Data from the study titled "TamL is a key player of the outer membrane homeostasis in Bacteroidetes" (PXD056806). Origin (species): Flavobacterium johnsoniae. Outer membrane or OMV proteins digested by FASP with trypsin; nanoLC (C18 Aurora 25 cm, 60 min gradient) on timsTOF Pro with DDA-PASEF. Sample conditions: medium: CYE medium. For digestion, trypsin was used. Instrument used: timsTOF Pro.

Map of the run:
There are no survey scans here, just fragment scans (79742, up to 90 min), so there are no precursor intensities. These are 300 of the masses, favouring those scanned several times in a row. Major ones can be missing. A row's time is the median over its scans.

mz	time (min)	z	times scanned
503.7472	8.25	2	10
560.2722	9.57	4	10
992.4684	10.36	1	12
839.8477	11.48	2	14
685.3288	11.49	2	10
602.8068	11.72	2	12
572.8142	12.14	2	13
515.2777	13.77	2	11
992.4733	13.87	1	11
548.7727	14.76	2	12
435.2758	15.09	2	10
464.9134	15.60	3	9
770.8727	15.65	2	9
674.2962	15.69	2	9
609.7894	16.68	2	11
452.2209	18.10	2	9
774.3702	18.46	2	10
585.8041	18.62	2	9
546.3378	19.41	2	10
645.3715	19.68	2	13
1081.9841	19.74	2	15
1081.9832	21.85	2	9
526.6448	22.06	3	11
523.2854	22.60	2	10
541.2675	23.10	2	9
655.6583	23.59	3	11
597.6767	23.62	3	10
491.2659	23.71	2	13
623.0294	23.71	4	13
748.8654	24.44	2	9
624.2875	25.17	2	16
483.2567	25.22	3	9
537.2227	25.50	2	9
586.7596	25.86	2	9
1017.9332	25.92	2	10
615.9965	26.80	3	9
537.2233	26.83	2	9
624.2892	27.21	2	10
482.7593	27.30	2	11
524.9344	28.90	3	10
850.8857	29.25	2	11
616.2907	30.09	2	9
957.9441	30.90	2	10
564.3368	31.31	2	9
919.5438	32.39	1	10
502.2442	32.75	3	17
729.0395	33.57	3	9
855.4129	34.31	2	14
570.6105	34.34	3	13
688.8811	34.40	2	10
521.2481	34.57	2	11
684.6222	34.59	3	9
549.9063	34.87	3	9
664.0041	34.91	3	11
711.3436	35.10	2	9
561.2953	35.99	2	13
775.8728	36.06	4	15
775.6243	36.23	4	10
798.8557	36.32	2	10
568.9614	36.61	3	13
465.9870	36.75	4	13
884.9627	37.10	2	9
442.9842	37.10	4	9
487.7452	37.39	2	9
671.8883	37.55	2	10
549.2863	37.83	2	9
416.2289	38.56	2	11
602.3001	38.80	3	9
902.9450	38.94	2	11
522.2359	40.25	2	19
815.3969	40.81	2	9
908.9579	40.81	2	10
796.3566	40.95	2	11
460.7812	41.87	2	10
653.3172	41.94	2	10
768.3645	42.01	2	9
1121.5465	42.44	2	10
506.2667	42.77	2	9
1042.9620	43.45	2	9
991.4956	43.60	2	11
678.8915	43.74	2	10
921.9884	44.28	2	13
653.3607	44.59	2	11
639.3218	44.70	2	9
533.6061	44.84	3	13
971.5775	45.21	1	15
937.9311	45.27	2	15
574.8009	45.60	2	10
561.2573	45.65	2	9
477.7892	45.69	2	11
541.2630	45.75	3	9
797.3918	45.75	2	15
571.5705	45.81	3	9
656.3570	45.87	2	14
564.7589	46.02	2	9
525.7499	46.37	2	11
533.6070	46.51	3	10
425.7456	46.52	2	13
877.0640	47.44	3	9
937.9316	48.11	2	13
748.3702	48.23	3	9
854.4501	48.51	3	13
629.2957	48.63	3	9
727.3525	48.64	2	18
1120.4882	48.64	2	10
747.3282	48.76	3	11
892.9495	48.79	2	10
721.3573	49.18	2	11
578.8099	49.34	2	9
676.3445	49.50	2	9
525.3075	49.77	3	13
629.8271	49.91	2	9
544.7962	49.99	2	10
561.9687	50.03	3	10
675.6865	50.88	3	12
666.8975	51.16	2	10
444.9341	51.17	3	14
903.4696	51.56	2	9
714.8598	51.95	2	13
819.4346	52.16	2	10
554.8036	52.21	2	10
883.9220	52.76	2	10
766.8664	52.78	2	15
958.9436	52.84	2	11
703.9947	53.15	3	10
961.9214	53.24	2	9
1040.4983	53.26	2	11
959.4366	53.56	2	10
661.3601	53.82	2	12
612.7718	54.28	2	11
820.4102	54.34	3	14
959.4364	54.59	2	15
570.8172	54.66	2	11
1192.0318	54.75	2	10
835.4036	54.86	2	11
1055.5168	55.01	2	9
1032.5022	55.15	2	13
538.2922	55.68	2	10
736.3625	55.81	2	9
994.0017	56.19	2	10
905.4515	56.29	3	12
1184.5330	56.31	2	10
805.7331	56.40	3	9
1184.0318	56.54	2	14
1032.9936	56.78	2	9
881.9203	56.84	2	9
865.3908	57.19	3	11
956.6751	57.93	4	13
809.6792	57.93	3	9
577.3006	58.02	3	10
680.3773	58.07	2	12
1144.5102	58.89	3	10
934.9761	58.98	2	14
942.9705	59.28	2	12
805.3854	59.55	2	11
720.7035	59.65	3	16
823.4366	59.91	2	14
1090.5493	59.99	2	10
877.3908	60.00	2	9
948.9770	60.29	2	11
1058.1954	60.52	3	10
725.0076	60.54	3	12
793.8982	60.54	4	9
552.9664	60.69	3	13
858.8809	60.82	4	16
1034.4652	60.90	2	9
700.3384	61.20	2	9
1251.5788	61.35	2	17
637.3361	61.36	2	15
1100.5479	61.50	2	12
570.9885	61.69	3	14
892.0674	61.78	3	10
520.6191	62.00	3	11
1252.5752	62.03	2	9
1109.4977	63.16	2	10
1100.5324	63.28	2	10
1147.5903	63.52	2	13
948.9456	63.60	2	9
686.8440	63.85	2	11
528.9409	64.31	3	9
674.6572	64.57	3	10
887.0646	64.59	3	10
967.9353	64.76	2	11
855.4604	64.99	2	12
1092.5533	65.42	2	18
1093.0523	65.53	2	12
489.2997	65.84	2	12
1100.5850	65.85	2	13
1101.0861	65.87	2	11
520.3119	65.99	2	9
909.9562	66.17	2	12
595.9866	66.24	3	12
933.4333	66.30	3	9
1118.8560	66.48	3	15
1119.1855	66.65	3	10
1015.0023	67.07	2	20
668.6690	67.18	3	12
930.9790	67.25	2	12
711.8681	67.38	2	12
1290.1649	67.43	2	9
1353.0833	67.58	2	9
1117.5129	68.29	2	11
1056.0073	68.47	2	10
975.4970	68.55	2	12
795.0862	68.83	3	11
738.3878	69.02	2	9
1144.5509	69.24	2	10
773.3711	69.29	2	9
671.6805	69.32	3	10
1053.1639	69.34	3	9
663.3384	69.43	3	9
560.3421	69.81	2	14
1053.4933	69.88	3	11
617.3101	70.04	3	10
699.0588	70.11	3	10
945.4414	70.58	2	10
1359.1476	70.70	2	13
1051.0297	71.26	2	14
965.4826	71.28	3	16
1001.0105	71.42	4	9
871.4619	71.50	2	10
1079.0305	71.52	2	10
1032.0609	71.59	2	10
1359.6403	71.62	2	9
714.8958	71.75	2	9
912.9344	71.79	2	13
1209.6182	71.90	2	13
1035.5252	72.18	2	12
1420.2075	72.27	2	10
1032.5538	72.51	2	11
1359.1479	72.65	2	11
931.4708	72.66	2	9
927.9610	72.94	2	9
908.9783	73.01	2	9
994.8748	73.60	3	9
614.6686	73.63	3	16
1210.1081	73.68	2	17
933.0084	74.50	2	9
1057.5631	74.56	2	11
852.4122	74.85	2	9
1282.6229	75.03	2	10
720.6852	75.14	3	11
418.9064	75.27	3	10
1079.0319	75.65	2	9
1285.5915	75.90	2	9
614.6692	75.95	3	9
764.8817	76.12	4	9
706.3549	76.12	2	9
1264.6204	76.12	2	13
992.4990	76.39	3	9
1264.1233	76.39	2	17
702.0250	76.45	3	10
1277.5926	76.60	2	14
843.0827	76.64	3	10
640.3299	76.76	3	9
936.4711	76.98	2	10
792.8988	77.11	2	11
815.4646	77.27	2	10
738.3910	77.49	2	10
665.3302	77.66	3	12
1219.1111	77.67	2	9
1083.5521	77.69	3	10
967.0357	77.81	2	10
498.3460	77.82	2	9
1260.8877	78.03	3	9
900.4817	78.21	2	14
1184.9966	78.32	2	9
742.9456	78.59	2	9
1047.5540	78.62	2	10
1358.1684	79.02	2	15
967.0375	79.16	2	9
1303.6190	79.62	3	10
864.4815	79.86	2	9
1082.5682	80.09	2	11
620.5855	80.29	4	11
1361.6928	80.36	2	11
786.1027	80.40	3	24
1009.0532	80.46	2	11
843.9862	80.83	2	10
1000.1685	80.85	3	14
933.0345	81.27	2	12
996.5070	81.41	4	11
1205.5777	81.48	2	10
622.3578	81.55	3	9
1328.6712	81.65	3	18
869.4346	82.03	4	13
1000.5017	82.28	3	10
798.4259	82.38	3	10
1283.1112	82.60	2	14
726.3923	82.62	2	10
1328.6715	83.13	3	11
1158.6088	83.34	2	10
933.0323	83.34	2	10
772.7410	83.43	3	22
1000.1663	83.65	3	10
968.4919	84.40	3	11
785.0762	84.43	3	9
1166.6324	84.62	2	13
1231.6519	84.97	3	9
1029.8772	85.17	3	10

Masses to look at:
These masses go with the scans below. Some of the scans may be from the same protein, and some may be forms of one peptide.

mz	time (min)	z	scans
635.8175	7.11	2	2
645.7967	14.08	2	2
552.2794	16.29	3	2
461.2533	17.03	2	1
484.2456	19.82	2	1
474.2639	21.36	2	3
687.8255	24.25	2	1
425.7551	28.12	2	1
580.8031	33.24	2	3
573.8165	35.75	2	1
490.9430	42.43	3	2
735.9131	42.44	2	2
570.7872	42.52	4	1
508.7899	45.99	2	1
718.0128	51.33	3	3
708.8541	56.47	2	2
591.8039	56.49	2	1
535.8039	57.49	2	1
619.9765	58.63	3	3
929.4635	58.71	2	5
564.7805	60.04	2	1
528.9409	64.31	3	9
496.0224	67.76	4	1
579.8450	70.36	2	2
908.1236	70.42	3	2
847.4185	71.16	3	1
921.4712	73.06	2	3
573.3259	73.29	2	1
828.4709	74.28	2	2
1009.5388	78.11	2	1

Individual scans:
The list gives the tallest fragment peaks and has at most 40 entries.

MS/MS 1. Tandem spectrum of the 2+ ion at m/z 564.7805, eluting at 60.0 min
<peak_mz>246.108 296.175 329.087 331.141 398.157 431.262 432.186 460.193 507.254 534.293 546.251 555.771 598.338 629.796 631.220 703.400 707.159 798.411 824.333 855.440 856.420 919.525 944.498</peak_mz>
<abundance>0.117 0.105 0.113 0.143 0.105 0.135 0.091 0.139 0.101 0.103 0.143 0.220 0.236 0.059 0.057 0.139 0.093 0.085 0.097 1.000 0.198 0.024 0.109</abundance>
Identified fragments: y4 at 598.338, y6 at 798.411, y7 at 855.440, b3 at 331.141, b4 at 460.193, prec-H2O^2 at 555.771
Putative IDs:
  C(+57.02)LGEAYFLR: 99%
Source protein: RagB/SusD domain protein (Fjoh_4433, A5FBI4)

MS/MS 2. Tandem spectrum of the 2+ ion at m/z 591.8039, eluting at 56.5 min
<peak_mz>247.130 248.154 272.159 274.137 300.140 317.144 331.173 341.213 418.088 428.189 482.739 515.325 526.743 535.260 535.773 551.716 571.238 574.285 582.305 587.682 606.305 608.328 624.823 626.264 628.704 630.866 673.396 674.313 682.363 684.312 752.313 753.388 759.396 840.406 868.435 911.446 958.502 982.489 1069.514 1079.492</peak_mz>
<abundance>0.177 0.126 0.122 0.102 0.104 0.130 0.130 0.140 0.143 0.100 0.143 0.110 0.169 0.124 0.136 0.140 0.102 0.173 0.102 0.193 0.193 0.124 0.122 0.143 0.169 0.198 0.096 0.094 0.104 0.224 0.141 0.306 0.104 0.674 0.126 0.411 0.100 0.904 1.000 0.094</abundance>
Identified fragments: y5 at 606.305, y6 at 753.388, y7 at 840.406, y8 at 911.446, y9 at 982.489, y10 at 1069.514, y10^2 at 535.260, b3 at 272.159, y9-H2O^2 at 482.739, y10-NH3^2 at 526.743, int SAAS at 317.144
Putative IDs:
  ISAASFQETTK: 99%
Source protein: DNA-directed RNA polymerase subunit beta' (rpoC, A5FIJ4)

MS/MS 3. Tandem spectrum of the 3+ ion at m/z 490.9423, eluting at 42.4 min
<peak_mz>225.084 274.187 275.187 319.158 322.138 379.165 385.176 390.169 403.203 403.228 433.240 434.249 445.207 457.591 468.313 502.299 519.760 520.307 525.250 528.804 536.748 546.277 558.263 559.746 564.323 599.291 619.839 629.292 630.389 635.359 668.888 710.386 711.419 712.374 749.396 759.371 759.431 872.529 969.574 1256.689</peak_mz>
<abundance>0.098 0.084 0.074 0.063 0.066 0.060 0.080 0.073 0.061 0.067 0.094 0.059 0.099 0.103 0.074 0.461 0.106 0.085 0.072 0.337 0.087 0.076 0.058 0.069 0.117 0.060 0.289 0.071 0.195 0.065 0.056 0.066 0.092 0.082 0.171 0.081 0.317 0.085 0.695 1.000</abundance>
Identified fragments: y2 at 274.187, y3 at 403.228, y4 at 502.299, y5 at 630.389, y6 at 759.431, y7 at 872.529, y8 at 969.574, y9^2 at 528.804, y10^2 at 564.323, y11 at 1256.689, b7 at 712.374, y11-H2O^2 at 619.839
Putative IDs:
  TIEASPIEKVEVR: 99%
Source protein: DNA-directed RNA polymerase subunit beta' (rpoC, A5FIJ4)

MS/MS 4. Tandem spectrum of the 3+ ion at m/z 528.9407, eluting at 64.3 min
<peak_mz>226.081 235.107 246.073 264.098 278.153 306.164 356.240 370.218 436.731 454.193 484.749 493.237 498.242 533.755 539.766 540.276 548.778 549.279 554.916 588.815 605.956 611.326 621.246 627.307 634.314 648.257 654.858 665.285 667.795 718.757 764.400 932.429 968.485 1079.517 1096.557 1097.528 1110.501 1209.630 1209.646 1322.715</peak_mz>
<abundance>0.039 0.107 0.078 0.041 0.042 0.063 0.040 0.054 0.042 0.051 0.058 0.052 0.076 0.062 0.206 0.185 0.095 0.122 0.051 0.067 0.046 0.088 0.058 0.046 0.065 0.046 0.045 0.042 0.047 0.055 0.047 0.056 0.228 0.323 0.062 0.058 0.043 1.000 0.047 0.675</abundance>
Identified fragments: y2 at 278.153, y4 at 498.242, y5 at 611.326, y5^2 at 306.164, y6^2 at 370.218, y8 at 968.485, y8^2 at 484.749, y9 at 1096.557, y9^2 at 548.778, y10 at 1209.630, y11 at 1322.715, y9-NH3 at 1079.517, y9-H2O^2 at 539.766, a2 at 235.107, y9^2 13C at 549.279
Putative IDs:
  DFILQNDKLYGMK: 99%
Source protein: DNA-directed RNA polymerase subunit beta' (rpoC, A5FIJ4)

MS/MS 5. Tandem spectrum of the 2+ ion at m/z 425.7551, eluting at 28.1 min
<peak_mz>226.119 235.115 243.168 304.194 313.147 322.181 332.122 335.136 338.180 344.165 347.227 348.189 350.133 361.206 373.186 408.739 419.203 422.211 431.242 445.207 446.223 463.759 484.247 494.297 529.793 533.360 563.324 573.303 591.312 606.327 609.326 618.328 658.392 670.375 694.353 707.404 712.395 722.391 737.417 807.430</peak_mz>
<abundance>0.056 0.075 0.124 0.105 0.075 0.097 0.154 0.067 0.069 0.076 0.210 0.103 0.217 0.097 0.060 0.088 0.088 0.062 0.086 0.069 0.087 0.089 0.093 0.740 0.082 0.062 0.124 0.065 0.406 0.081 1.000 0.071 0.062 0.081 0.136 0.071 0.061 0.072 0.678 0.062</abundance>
Identified fragments: y3 at 347.227, y4 at 494.297, y5 at 609.326, y6 at 737.417, b5 at 591.312, y2-NH3 at 243.168, b5-H2O at 573.303, int DFS-H2O at 332.122, int FSL at 348.189, int DFS at 350.133
Putative IDs:
  LKDFSLK: 50%
  IKDFSLK: 50%
The sequence fits with Ile and with Leu.
Source protein: Ribonuclease G (SAMN05444388_101402, A0A1M5GG77)

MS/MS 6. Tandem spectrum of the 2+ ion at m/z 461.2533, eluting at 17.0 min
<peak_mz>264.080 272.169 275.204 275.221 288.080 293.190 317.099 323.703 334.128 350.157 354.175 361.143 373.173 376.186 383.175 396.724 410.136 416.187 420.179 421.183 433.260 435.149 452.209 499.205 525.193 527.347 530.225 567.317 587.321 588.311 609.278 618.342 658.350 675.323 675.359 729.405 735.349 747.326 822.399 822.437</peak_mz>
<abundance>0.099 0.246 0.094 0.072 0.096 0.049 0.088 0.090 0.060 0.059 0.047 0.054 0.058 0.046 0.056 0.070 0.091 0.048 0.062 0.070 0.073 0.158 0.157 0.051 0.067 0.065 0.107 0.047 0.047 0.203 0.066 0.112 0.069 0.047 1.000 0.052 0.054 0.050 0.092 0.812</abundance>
Identified fragments: y2 at 275.204, y5 at 618.342, y6 at 675.359, y7 at 822.437, y6-NH3 at 658.350, int GDD at 288.080, int FGDD at 435.149
Putative IDs:
  VFGDDIKK: 95%
Source protein: Glutamate synthase [NADPH] large chain (SAMN05444388_106100, A0A1M5PZL2)

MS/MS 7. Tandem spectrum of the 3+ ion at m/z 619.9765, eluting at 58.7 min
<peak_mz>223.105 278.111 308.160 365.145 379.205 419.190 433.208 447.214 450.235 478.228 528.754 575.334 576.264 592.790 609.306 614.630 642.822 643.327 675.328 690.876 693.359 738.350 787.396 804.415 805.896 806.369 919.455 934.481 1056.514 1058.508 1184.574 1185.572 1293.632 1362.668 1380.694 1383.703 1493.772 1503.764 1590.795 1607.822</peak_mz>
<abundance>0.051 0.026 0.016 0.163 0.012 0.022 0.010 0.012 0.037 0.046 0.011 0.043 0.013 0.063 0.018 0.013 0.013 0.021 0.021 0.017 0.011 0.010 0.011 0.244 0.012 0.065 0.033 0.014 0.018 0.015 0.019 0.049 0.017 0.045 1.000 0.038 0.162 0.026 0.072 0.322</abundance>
Identified fragments: y4 at 447.214, y5 at 576.264, y6 at 675.328, y7 at 806.369, y8 at 919.455, y9 at 1056.514, y9^2 at 528.754, y11 at 1184.574, y11^2 at 592.790, y13 at 1380.694, y14 at 1493.772, y15 at 1607.822, y15^2 at 804.415, b3 at 365.145, b4 at 478.228, y13-H2O at 1362.668, y15-NH3 at 1590.795, a2 at 223.105, a4 at 450.235, int YN at 278.111, int GAHL at 379.205
Putative IDs:
  SYNLPVGAHLMVENGEK: 99%
Source protein: DNA-directed RNA polymerase subunit beta' (rpoC, A5FIJ4)

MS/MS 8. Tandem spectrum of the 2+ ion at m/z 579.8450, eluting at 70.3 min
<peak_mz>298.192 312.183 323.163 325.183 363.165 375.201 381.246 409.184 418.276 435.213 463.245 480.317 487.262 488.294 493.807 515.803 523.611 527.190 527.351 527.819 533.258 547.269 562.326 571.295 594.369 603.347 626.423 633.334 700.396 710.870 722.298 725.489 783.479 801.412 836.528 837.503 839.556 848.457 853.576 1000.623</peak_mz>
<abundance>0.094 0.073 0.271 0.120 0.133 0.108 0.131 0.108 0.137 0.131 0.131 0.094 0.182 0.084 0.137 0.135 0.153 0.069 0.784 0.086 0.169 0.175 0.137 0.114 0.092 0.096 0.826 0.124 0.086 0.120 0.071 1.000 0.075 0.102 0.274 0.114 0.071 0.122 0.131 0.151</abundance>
Identified fragments: y5 at 527.351, y6 at 626.423, y7 at 725.489, y9 at 1000.623, y8-NH3 at 836.528, int SFQ at 363.165, int FQV at 375.201
Putative IDs:
  ASFQVVPLGIK: 90%
Source protein: Cyclic-AMP phosphodiesterase (Fjoh_1224, A5FKL1)

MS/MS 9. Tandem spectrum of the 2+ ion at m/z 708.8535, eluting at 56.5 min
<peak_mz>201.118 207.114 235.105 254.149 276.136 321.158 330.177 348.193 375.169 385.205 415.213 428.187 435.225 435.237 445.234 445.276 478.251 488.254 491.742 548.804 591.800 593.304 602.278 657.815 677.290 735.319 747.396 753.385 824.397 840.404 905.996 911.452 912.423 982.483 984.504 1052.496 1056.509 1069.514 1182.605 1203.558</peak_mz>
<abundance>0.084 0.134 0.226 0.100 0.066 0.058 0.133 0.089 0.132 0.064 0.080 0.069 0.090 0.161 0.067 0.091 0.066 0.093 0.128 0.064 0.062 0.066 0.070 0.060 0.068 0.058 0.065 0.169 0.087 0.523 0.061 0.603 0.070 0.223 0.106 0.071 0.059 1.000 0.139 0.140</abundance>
Against scan 2, this peptide measures about 234.10 Da heavier. Recurring here: scan 2's y6, y7, y8, y9 and y10.
Identified fragments: y4 at 478.251, y6 at 753.385, y7 at 840.404, y8 at 911.452, y9 at 982.483, y9^2 at 491.742, y10 at 1069.514, y11 at 1182.605, y11^2 at 591.800, b2 at 235.105, b3 at 348.193, b4 at 435.225, y10-NH3 at 1052.496, b3-H2O at 330.177, b5-H2O at 488.254, a2 at 207.114, int FQ at 276.136
Putative IDs:
  SFISAASFQETTK: 99%
Source protein: DNA-directed RNA polymerase subunit beta' (rpoC, A5FIJ4)

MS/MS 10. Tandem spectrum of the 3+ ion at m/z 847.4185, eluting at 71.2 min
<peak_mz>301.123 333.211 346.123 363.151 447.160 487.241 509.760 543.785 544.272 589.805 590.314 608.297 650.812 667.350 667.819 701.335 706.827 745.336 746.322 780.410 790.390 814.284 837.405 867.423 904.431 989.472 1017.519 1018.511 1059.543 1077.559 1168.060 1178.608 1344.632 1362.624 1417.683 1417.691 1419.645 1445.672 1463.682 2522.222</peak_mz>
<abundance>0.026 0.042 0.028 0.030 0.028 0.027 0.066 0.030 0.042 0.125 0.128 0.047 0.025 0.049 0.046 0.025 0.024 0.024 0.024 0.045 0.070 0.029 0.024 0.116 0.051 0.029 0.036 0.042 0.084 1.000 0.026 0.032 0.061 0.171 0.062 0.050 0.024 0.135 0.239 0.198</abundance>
Identified fragments: y3 at 333.211, y8 at 867.423, y10 at 1077.559, y11 at 1178.608, y11^2 at 589.805, b6 at 790.390, b7 at 904.431, b8 at 1017.519, b11 at 1362.624, b12 at 1463.682, b14^2 at 837.405, y10-H2O at 1059.543, y13-NH3 at 1419.645, b9-NH3^2 at 544.272, b10-H2O^2 at 608.297, b11-H2O at 1344.632, b12-H2O at 1445.672, int SEE at 346.123
Putative IDs:
  YHFQTLNLSEETPLSNTTMSVK: 90%
Source protein: Cyclic-AMP phosphodiesterase (Fjoh_1224, A5FKL1)

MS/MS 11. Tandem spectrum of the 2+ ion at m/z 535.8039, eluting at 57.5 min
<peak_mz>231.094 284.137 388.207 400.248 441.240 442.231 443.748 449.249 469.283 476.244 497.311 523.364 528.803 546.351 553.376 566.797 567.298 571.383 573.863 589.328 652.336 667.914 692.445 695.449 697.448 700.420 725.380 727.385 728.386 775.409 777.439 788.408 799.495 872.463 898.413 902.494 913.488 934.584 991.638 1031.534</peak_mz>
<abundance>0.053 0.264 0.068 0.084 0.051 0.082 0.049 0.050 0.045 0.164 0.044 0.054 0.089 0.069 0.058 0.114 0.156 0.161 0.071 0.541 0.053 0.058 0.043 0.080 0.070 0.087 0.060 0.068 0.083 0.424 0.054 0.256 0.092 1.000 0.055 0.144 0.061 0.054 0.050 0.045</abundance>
Identified fragments: y4 at 476.244, y5 at 589.328, y6 at 775.409, y6^2 at 388.207, y7 at 872.463, int PW at 284.137
Putative IDs:
  VVPWIAETR: 99%
Source protein: Glutamate synthase [NADPH] large chain (SAMN05444388_106100, A0A1M5PZL2)

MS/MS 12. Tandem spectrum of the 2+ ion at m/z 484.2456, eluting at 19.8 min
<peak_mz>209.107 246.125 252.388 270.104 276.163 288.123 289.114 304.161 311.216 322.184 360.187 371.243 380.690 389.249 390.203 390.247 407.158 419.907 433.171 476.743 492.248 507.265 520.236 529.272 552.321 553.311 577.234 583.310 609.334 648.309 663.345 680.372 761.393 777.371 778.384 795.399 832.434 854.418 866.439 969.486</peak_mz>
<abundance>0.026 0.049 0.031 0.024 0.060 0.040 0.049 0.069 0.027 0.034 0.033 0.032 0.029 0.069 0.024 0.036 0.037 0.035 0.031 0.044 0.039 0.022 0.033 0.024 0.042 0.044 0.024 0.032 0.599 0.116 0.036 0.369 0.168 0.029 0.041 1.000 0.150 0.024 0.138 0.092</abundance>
Identified fragments: y2 at 276.163, y3 at 389.249, y4 at 552.321, y5 at 609.334, y6 at 680.372, y7 at 795.399, y8 at 866.439, b3 at 288.123, y3-H2O at 371.243, y6-NH3 at 663.345, y7-NH3 at 778.384, b3-H2O at 270.104, int DAGY at 407.158
Putative IDs:
  TADAGYLTR: 99%
Source protein: DNA-directed RNA polymerase subunit beta' (rpoC, A5FIJ4)

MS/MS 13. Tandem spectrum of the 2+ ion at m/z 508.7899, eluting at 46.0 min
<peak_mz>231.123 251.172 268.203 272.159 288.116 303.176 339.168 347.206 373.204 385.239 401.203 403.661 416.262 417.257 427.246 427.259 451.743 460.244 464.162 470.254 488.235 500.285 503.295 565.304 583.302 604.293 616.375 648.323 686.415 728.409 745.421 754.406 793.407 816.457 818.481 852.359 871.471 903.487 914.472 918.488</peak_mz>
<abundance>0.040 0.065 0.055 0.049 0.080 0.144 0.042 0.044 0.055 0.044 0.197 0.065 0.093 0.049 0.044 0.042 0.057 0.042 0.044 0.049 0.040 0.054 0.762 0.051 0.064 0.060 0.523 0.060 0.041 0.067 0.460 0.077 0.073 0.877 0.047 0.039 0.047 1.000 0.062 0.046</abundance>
Identified fragments: y3 at 303.176, y4 at 416.262, y5 at 503.295, y6 at 616.375, y7 at 745.421, y8 at 816.457, y9 at 903.487, b3 at 272.159, b4 at 401.203, b6-H2O at 583.302, int SAE at 288.116
Putative IDs:
  ISAELSLAGR: 99%
Source protein: Ribonuclease G (SAMN05444388_101402, A0A1M5GG77)

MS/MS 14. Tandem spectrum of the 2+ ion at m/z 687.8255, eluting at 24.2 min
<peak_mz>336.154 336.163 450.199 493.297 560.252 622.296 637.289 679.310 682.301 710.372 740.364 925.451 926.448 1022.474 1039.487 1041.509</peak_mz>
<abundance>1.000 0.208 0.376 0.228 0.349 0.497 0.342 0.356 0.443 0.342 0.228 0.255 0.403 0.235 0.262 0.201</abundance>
Identified fragments: y3 at 336.154, y4 at 450.199, b6 at 710.372, b8 at 925.451, b9 at 1039.487, b9-NH3 at 1022.474, b10-NH3^2 at 560.252, prec-NH3^2 at 679.310
Putative IDs:
  DRNPNLSQNPGY: 90%
Source protein: RagB/SusD domain protein (Fjoh_4433, A5FBI4)

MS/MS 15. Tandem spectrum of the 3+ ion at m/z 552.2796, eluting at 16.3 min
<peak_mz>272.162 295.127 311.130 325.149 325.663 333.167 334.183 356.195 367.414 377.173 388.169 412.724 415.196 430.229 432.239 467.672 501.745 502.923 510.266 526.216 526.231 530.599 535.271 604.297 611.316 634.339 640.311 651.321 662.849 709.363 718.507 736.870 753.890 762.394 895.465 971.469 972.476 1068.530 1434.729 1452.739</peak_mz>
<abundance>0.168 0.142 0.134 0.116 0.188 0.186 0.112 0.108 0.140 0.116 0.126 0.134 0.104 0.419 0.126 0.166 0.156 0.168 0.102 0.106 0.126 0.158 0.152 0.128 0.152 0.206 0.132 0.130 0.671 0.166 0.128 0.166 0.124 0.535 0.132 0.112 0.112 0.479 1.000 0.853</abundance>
Identified fragments: y4 at 430.229, y5^2 at 272.162, y10 at 971.469, y11 at 1068.530, y13^2 at 634.339, y14^2 at 662.849, y15 at 1452.739, y16^2 at 762.394, b4 at 388.169, y15-H2O at 1434.729, y16-NH3^2 at 753.890, b13-H2O^2 at 604.297, int GGQL at 356.195, y10 13C at 972.476
Putative IDs:
  MAQGAKPGEGGQLPGEK: 99%
Source protein: Glutamate synthase [NADPH] large chain (SAMN05444388_106100, A0A1M5PZL2)

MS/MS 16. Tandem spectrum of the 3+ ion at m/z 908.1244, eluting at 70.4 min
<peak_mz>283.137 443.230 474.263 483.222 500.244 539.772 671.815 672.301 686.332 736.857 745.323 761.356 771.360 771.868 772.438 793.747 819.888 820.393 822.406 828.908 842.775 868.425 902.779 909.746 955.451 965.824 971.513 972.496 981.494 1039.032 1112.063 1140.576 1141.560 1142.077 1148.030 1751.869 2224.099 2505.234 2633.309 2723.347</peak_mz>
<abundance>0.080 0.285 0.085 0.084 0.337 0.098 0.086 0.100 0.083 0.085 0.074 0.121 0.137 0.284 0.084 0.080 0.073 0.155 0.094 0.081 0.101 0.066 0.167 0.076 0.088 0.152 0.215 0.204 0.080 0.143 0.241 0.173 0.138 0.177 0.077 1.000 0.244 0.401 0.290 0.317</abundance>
Identified fragments: y5 at 443.230, y6 at 500.244, y8 at 761.356, y10 at 971.513, b12^2 at 671.815, b14^2 at 771.360, b15^2 at 819.888, b16 at 1751.869, b18^2 at 981.494, b20^2 at 1112.063, b21^2 at 1140.576, b24 at 2505.234, b25 at 2633.309, y6-NH3 at 483.222, b18-H2O^2 at 972.496, int GPAG at 283.137
Putative IDs:
  FEAAHGEIKETEQAPIPLNFGPAGQA: 90%
Source protein: DUF3467 domain-containing protein (BKM63_10870, A0A1J7BTU2)

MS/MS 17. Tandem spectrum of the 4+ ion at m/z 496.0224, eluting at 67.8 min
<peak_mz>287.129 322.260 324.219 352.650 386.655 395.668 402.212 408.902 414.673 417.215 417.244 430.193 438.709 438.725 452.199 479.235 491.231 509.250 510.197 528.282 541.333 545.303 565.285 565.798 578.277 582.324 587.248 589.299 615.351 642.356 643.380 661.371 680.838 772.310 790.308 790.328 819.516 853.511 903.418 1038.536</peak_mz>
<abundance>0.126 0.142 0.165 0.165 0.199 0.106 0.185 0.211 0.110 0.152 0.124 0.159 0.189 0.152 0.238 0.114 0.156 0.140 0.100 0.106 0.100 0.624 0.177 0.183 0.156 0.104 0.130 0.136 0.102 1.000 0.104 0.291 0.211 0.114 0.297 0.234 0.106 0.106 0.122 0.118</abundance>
Identified fragments: y3 at 417.244, y4 at 545.303, y5 at 642.356, b7 at 790.328, b7^2 at 395.668, b8 at 903.418, b8^2 at 452.199, b10^2 at 565.285, y2-NH3 at 287.129, y4-NH3 at 528.282, b7-H2O at 772.310, b7-H2O^2 at 386.655
Putative IDs:
  SNADQHHLLLPIPQIER: 90%
Source protein: RagB/SusD domain protein (Fjoh_4433, A5FBI4)

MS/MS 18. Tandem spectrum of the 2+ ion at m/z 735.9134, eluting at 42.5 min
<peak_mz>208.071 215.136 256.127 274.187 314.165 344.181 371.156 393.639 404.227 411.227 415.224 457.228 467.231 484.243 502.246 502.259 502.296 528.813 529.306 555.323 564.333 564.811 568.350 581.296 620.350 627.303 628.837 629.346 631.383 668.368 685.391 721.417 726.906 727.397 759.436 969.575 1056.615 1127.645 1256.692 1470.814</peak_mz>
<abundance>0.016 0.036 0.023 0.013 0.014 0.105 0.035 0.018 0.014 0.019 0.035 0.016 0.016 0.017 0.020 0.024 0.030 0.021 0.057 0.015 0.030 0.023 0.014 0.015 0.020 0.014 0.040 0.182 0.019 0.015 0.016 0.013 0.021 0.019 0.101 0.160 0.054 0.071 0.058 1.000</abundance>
Same neutral mass as scan 3, at another charge and at about the same time. The peaks in common include that scan's y2, y4, y6, y8, y9^2, y10^2 and y11.
Identified fragments: y2 at 274.187, y4 at 502.296, y6 at 759.436, y8 at 969.575, y9 at 1056.615, y9^2 at 528.813, y10 at 1127.645, y10^2 at 564.333, y11 at 1256.692, y11^2 at 628.837, y12^2 at 685.391, b2 at 215.136, b3 at 344.181, b4 at 415.224, b5 at 502.246, y10-H2O^2 at 555.323, b5-H2O at 484.243, b6-H2O at 581.296, prec-H2O^2 at 726.906, prec-NH3^2 at 727.397, prec at 1470.814
Putative IDs:
  TIEASPIEKVEVR: 99%
Source protein: DNA-directed RNA polymerase subunit beta' (rpoC, A5FIJ4)

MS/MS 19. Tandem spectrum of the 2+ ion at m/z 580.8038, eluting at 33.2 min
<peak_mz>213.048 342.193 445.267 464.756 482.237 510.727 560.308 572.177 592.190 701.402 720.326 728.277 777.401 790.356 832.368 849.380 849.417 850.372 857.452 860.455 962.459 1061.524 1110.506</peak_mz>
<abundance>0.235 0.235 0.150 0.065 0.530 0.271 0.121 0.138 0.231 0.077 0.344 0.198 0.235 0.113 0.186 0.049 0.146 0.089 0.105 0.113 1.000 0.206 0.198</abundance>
Identified fragments: y5 at 560.308, y6 at 720.326, y7 at 849.380, y8 at 962.459, y9 at 1061.524
Putative IDs:
  VVLEC(+57.02)DGQLK: 99%
Source protein: Glutamate synthase [NADPH] large chain (SAMN05444388_106100, A0A1M5PZL2)

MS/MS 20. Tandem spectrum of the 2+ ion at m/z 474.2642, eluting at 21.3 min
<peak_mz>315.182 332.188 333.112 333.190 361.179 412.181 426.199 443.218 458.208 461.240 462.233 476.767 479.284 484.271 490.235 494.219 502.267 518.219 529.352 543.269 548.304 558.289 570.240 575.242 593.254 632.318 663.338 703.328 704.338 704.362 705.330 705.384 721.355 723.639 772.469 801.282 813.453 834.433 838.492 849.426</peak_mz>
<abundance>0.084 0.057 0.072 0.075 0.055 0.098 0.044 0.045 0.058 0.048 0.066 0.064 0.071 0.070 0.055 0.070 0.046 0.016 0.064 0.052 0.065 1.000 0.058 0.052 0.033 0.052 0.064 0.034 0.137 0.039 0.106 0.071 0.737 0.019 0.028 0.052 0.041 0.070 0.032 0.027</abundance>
Identified fragments: y3 at 332.188, y4 at 461.240, y5 at 558.289, y6 at 721.355, y6^2 at 361.179, y7 at 834.433, y4-H2O at 443.218, y6-H2O at 703.328, y6-NH3 at 704.338, int PEQG at 412.181
Putative IDs:
  IIYPEQGK: 99%
Source protein: Cyclic-AMP phosphodiesterase (Fjoh_1224, A5FKL1)

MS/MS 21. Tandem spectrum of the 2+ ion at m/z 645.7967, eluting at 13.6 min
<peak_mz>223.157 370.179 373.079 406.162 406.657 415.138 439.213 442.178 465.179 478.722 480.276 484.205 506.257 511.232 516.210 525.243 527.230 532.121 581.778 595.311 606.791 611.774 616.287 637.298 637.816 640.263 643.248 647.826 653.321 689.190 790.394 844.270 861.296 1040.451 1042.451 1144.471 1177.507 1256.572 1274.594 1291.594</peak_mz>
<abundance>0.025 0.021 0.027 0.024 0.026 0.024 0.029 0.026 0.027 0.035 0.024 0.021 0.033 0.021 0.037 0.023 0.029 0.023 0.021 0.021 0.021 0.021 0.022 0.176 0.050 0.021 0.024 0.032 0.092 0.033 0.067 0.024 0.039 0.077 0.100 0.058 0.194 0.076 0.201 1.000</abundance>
Identified fragments: y4 at 480.276, y5 at 595.311, y9 at 1040.451, y10 at 1177.507, b7^2 at 406.162, b10 at 1144.471, a2 at 223.157
Putative IDs:
  IHGNC(+57.02)NDYLGK: 90%
Source protein: Glutamate synthase [NADPH] large chain (SAMN05444388_106100, A0A1M5PZL2)

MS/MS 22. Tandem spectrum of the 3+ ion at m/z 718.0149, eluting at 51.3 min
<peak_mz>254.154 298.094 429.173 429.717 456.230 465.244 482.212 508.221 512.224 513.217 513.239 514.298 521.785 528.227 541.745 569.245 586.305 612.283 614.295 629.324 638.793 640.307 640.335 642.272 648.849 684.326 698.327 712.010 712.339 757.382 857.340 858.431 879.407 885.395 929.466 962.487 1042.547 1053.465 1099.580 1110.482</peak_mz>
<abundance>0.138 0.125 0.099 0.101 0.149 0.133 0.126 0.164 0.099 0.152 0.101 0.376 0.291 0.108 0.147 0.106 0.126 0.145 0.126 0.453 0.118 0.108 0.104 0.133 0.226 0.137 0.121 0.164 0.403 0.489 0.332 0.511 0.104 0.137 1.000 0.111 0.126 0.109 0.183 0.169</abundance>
Identified fragments: y4 at 514.298, y5 at 629.324, y6 at 757.382, y7 at 858.431, y7^2 at 429.717, y8 at 929.466, y8^2 at 465.244, y9 at 1042.547, y9^2 at 521.785, y10 at 1099.580, b4 at 482.212, b7 at 857.340, b7^2 at 429.173, b9 at 1053.465, b10 at 1110.482, b11^2 at 612.283, b13^2 at 698.327, y8-H2O^2 at 456.230, b12-H2O^2 at 638.793, prec-H2O^3 at 712.010, prec-NH3^3 at 712.339, int C(+57.02)H at 298.094
Putative IDs:
  AC(+57.02)HLNTC(+57.02)PVGIATQDPELR: 99%
Source protein: Glutamate synthase [NADPH] large chain (SAMN05444388_106100, A0A1M5PZL2)

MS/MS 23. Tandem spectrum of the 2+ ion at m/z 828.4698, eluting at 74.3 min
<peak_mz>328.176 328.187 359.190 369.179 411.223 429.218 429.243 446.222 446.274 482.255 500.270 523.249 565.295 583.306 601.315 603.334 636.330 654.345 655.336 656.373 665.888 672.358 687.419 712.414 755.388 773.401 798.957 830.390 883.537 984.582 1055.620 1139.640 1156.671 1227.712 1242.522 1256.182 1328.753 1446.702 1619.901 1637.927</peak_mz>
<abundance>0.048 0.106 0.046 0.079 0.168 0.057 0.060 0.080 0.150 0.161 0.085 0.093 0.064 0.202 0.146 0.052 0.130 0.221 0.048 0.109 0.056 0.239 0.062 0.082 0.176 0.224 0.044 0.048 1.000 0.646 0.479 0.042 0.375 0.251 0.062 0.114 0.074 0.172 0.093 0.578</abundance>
Identified fragments: y4 at 446.274, y6 at 687.419, y8 at 883.537, y9 at 984.582, y10 at 1055.620, y11 at 1156.671, y12 at 1227.712, y13 at 1328.753, b3 at 328.187, b5 at 500.270, b6 at 601.315, b7 at 672.358, b8 at 773.401, y4-NH3 at 429.243, y11-NH3 at 1139.640, y13-NH3^2 at 656.373, y14-H2O^2 at 712.414, b4-H2O at 411.223, b5-H2O at 482.255, b6-H2O at 583.306, b7-H2O at 654.345, b8-H2O at 755.388
Putative IDs:
  DVITATATPVLQGITR: 99%
Source protein: DNA-directed RNA polymerase subunit beta' (rpoC, A5FIJ4)

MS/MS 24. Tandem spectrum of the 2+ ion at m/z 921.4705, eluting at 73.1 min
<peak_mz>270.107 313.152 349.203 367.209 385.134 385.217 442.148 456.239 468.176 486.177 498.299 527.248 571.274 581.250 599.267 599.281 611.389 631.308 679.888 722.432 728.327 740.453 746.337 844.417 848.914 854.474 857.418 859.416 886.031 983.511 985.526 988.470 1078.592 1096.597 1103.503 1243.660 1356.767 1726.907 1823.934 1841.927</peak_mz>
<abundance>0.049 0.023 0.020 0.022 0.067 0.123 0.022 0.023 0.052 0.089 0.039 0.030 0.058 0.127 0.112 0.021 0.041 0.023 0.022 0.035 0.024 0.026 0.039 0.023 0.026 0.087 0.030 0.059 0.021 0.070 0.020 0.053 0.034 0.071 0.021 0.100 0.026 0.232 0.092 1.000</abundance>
Identified fragments: y3 at 385.217, y4 at 498.299, y5 at 611.389, y7 at 854.474, y8 at 983.511, y9 at 1096.597, y10 at 1243.660, y11 at 1356.767, y15 at 1726.907, b3 at 270.107, b4 at 385.134, b5 at 486.177, b6 at 599.267, b7 at 746.337, b8 at 859.416, b9 at 988.470, b10 at 1103.503, y3-H2O at 367.209, y6-NH3 at 722.432, y9-H2O at 1078.592, b5-H2O at 468.176, b6-H2O at 581.250, b7-H2O at 728.327, a6 at 571.274, prec at 1841.927, int PGDTLF at 631.308
Putative IDs:
  DPGDTLFLEDQLIHTK: 99%
Source protein: DNA-directed RNA polymerase subunit beta' (rpoC, A5FIJ4)

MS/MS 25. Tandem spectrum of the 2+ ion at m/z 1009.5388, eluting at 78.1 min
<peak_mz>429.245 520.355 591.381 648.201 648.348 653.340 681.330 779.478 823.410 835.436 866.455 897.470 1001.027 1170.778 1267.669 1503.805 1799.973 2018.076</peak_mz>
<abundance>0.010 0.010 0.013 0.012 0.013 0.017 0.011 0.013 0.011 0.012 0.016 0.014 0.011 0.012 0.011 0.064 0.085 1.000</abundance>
Identified fragments: y4 at 520.355, y5 at 591.381, y7 at 779.478, y16 at 1799.973, b4 at 429.245, b6 at 653.340, b8 at 866.455, b15^2 at 823.410, prec-NH3^2 at 1001.027, prec at 2018.076
Putative IDs:
  AFPLSHVNPFESTAFLIK: 90%
Source protein: Cyclic-AMP phosphodiesterase (Fjoh_1224, A5FKL1)

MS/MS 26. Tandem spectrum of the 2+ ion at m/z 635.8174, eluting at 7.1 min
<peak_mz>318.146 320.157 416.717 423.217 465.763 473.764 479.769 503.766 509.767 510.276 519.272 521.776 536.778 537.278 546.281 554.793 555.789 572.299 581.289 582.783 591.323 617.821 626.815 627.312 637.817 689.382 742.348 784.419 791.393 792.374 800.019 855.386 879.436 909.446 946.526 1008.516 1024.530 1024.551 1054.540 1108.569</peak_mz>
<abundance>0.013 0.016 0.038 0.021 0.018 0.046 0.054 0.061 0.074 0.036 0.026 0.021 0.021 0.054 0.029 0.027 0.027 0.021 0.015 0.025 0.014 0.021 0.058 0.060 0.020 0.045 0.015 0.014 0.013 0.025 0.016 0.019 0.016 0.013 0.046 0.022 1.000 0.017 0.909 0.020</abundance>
Identified fragments: -
Putative IDs: no reliable match

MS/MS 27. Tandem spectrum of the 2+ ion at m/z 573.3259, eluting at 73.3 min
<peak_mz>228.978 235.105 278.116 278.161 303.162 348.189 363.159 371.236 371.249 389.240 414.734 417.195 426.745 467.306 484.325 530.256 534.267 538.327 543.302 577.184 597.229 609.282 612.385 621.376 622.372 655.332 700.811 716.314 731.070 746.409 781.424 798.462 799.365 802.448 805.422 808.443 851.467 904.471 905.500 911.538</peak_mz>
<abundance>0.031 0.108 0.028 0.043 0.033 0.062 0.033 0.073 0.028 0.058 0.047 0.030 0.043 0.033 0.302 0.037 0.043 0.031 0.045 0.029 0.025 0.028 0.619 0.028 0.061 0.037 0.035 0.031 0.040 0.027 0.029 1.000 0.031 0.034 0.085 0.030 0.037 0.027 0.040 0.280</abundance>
Identified fragments: y3 at 371.236, y4 at 484.325, y5 at 612.385, y6 at 798.462, y7 at 911.538, b2 at 235.105, b3 at 348.189, b4 at 534.267, y4-NH3 at 467.306, y6-NH3 at 781.424
Putative IDs:
  AYIWQLPVR: 99%
Source protein: Ni/Fe-hydrogenase, b-type cytochrome subunit (Fjoh_3908, A5FD06)

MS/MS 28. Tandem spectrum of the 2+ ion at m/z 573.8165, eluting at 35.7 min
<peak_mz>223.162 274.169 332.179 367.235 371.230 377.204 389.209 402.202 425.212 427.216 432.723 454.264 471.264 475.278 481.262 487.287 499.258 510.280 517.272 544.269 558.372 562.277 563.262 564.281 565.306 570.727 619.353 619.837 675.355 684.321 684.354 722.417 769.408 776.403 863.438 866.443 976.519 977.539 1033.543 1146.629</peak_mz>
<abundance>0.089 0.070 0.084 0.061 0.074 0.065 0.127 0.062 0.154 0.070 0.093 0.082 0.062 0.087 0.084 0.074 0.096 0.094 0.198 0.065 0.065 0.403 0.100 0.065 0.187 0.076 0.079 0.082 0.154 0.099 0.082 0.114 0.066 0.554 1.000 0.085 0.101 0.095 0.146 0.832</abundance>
Identified fragments: y3 at 425.212, y4 at 562.277, y5 at 675.355, y6 at 776.403, y7 at 863.438, y8 at 976.519, y9 at 1033.543, y9^2 at 517.272, b4 at 371.230, b7 at 722.417, y4-H2O at 544.269, b5-H2O at 454.264, prec-NH3^2 at 565.306, prec at 1146.629
Putative IDs:
  IGISTLHSYR: 99%
Source protein: Glutamate synthase [NADPH] large chain (SAMN05444388_106100, A0A1M5PZL2)

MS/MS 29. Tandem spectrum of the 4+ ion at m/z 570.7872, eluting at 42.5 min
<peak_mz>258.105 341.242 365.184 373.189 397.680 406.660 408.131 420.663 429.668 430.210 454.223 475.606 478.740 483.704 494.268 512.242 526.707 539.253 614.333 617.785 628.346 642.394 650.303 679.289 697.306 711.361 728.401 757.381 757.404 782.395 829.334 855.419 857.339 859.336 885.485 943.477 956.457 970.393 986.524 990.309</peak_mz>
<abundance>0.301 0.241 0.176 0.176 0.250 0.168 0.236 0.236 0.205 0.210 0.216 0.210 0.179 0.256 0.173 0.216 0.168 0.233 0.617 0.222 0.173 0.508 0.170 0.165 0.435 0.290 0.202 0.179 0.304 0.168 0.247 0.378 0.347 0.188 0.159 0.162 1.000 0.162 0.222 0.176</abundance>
Compared with scan 22, the neutral mass is about 128.10 Da heavier. Shared peaks include that scan's b7. Moved by the same mass: that scan's y4 to 642.394 (y5 here), y6 to 885.485 (y7 here), y7 to 986.524 (y8 here).
Identified fragments: y5 at 642.394, y7 at 885.485, y8 at 986.524, y11^2 at 614.333, b6 at 697.306, b7 at 857.339, b6-H2O at 679.289, b7-NH3^2 at 420.663
Putative IDs:
  AC(+57.02)HLNTC(+57.02)PVGIATQDPELRK: 90%
Source protein: Glutamate synthase [NADPH] large chain (SAMN05444388_106100, A0A1M5PZL2)

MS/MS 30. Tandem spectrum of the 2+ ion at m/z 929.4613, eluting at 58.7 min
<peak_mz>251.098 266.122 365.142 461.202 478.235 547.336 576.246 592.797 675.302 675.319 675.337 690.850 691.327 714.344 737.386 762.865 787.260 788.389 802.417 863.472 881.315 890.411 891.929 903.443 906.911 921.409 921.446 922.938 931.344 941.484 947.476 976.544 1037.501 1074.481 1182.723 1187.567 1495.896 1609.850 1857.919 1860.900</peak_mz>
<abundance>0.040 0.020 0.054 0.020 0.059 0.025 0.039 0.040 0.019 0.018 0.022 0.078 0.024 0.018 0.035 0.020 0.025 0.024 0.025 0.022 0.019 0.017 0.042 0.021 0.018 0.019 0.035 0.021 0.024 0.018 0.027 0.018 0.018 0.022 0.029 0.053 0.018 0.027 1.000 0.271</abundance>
The same neutral mass as scan 7, at another charge and at about the same time. Recurring here: that scan's b3, b4, y6 and y11^2.
Identified fragments: y6 at 675.337, y11^2 at 592.797, y13^2 at 690.850, b3 at 365.142, b4 at 478.235, b8 at 802.417, b4-NH3 at 461.202, b7-NH3 at 714.344
Putative IDs:
  SYNLPVGAHLMVENGEK: 90%
Source protein: DNA-directed RNA polymerase subunit beta' (rpoC, A5FIJ4)

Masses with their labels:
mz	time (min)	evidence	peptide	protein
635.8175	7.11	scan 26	unknown	-
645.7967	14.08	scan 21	IHGNC(+57.02)NDYLGK	Glutamate synthase [NADPH] large chain (A0A1M5PZL2)
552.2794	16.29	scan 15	MAQGAKPGEGGQLPGEK	Glutamate synthase [NADPH] large chain (A0A1M5PZL2)
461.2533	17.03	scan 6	VFGDDIKK	Glutamate synthase [NADPH] large chain (A0A1M5PZL2)
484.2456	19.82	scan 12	TADAGYLTR	rpoC
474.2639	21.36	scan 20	IIYPEQGK	Cyclic-AMP phosphodiesterase (A5FKL1)
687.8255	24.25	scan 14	DRNPNLSQNPGY	RagB/SusD domain protein (A5FBI4)
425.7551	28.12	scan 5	LKDFSLK (I or L uncertain)	Ribonuclease G (A0A1M5GG77)
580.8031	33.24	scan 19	VVLEC(+57.02)DGQLK	Glutamate synthase [NADPH] large chain (A0A1M5PZL2)
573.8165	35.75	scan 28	IGISTLHSYR	Glutamate synthase [NADPH] large chain (A0A1M5PZL2)
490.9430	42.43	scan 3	TIEASPIEKVEVR	rpoC
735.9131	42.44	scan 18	TIEASPIEKVEVR	rpoC
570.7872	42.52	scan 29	AC(+57.02)HLNTC(+57.02)PVGIATQDPELRK	Glutamate synthase [NADPH] large chain (A0A1M5PZL2)
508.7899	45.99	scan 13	ISAELSLAGR	Ribonuclease G (A0A1M5GG77)
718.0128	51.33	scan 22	AC(+57.02)HLNTC(+57.02)PVGIATQDPELR	Glutamate synthase [NADPH] large chain (A0A1M5PZL2)
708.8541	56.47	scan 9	SFISAASFQETTK	rpoC
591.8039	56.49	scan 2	ISAASFQETTK	rpoC
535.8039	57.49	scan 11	VVPWIAETR	Glutamate synthase [NADPH] large chain (A0A1M5PZL2)
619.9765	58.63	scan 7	SYNLPVGAHLMVENGEK	rpoC
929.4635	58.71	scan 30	SYNLPVGAHLMVENGEK	rpoC
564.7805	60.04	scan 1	C(+57.02)LGEAYFLR	RagB/SusD domain protein (A5FBI4)
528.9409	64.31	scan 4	DFILQNDKLYGMK	rpoC
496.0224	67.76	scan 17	SNADQHHLLLPIPQIER	RagB/SusD domain protein (A5FBI4)
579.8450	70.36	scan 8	ASFQVVPLGIK	Cyclic-AMP phosphodiesterase (A5FKL1)
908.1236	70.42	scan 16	FEAAHGEIKETEQAPIPLNFGPAGQA	DUF3467 domain-containing protein (A0A1J7BTU2)
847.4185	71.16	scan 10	YHFQTLNLSEETPLSNTTMSVK	Cyclic-AMP phosphodiesterase (A5FKL1)
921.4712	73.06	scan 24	DPGDTLFLEDQLIHTK	rpoC
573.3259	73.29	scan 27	AYIWQLPVR	Ni/Fe-hydrogenase, b-type cytochrome subunit (A5FD06)
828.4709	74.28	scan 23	DVITATATPVLQGITR	rpoC
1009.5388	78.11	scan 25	AFPLSHVNPFESTAFLIK	Cyclic-AMP phosphodiesterase (A5FKL1)

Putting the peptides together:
- Scans 1, 14 and 17: 3 peptides of RagB/SusD domain protein (Fjoh_4433, A5FBI4). These scans cover residues 139-147 and 466-494 of its 494 residues.
- Scans 2, 3, 4, 7, 9, 12, 18, 23, 24 and 30: 8 peptides of DNA-directed RNA polymerase subunit beta' (rpoC, A5FIJ4). These scans cover residues 805-813, 886-898, 1105-1121, 1274-1302, 1343-1358 and 1365-1377 of its 1436 residues.
- Scans 5 and 13: 2 peptides of Ribonuclease G (SAMN05444388_101402, A0A1M5GG77). These scans cover residues 121-127 and 167-176 of its 543 residues.
- Scans 6, 11, 15, 19, 21, 22, 28 and 29: 8 peptides of Glutamate synthase [NADPH] large chain (SAMN05444388_106100, A0A1M5PZL2). These scans cover residues 287-294, 742-751, 968-993, 1101-1110, 1143-1162 and 1326-1336 of its 1519 residues.
- Scans 8, 10, 20 and 25: 4 peptides of Cyclic-AMP phosphodiesterase (Fjoh_1224, A5FKL1). These scans cover residues 26-36, 153-192 and 308-315 of its 319 residues.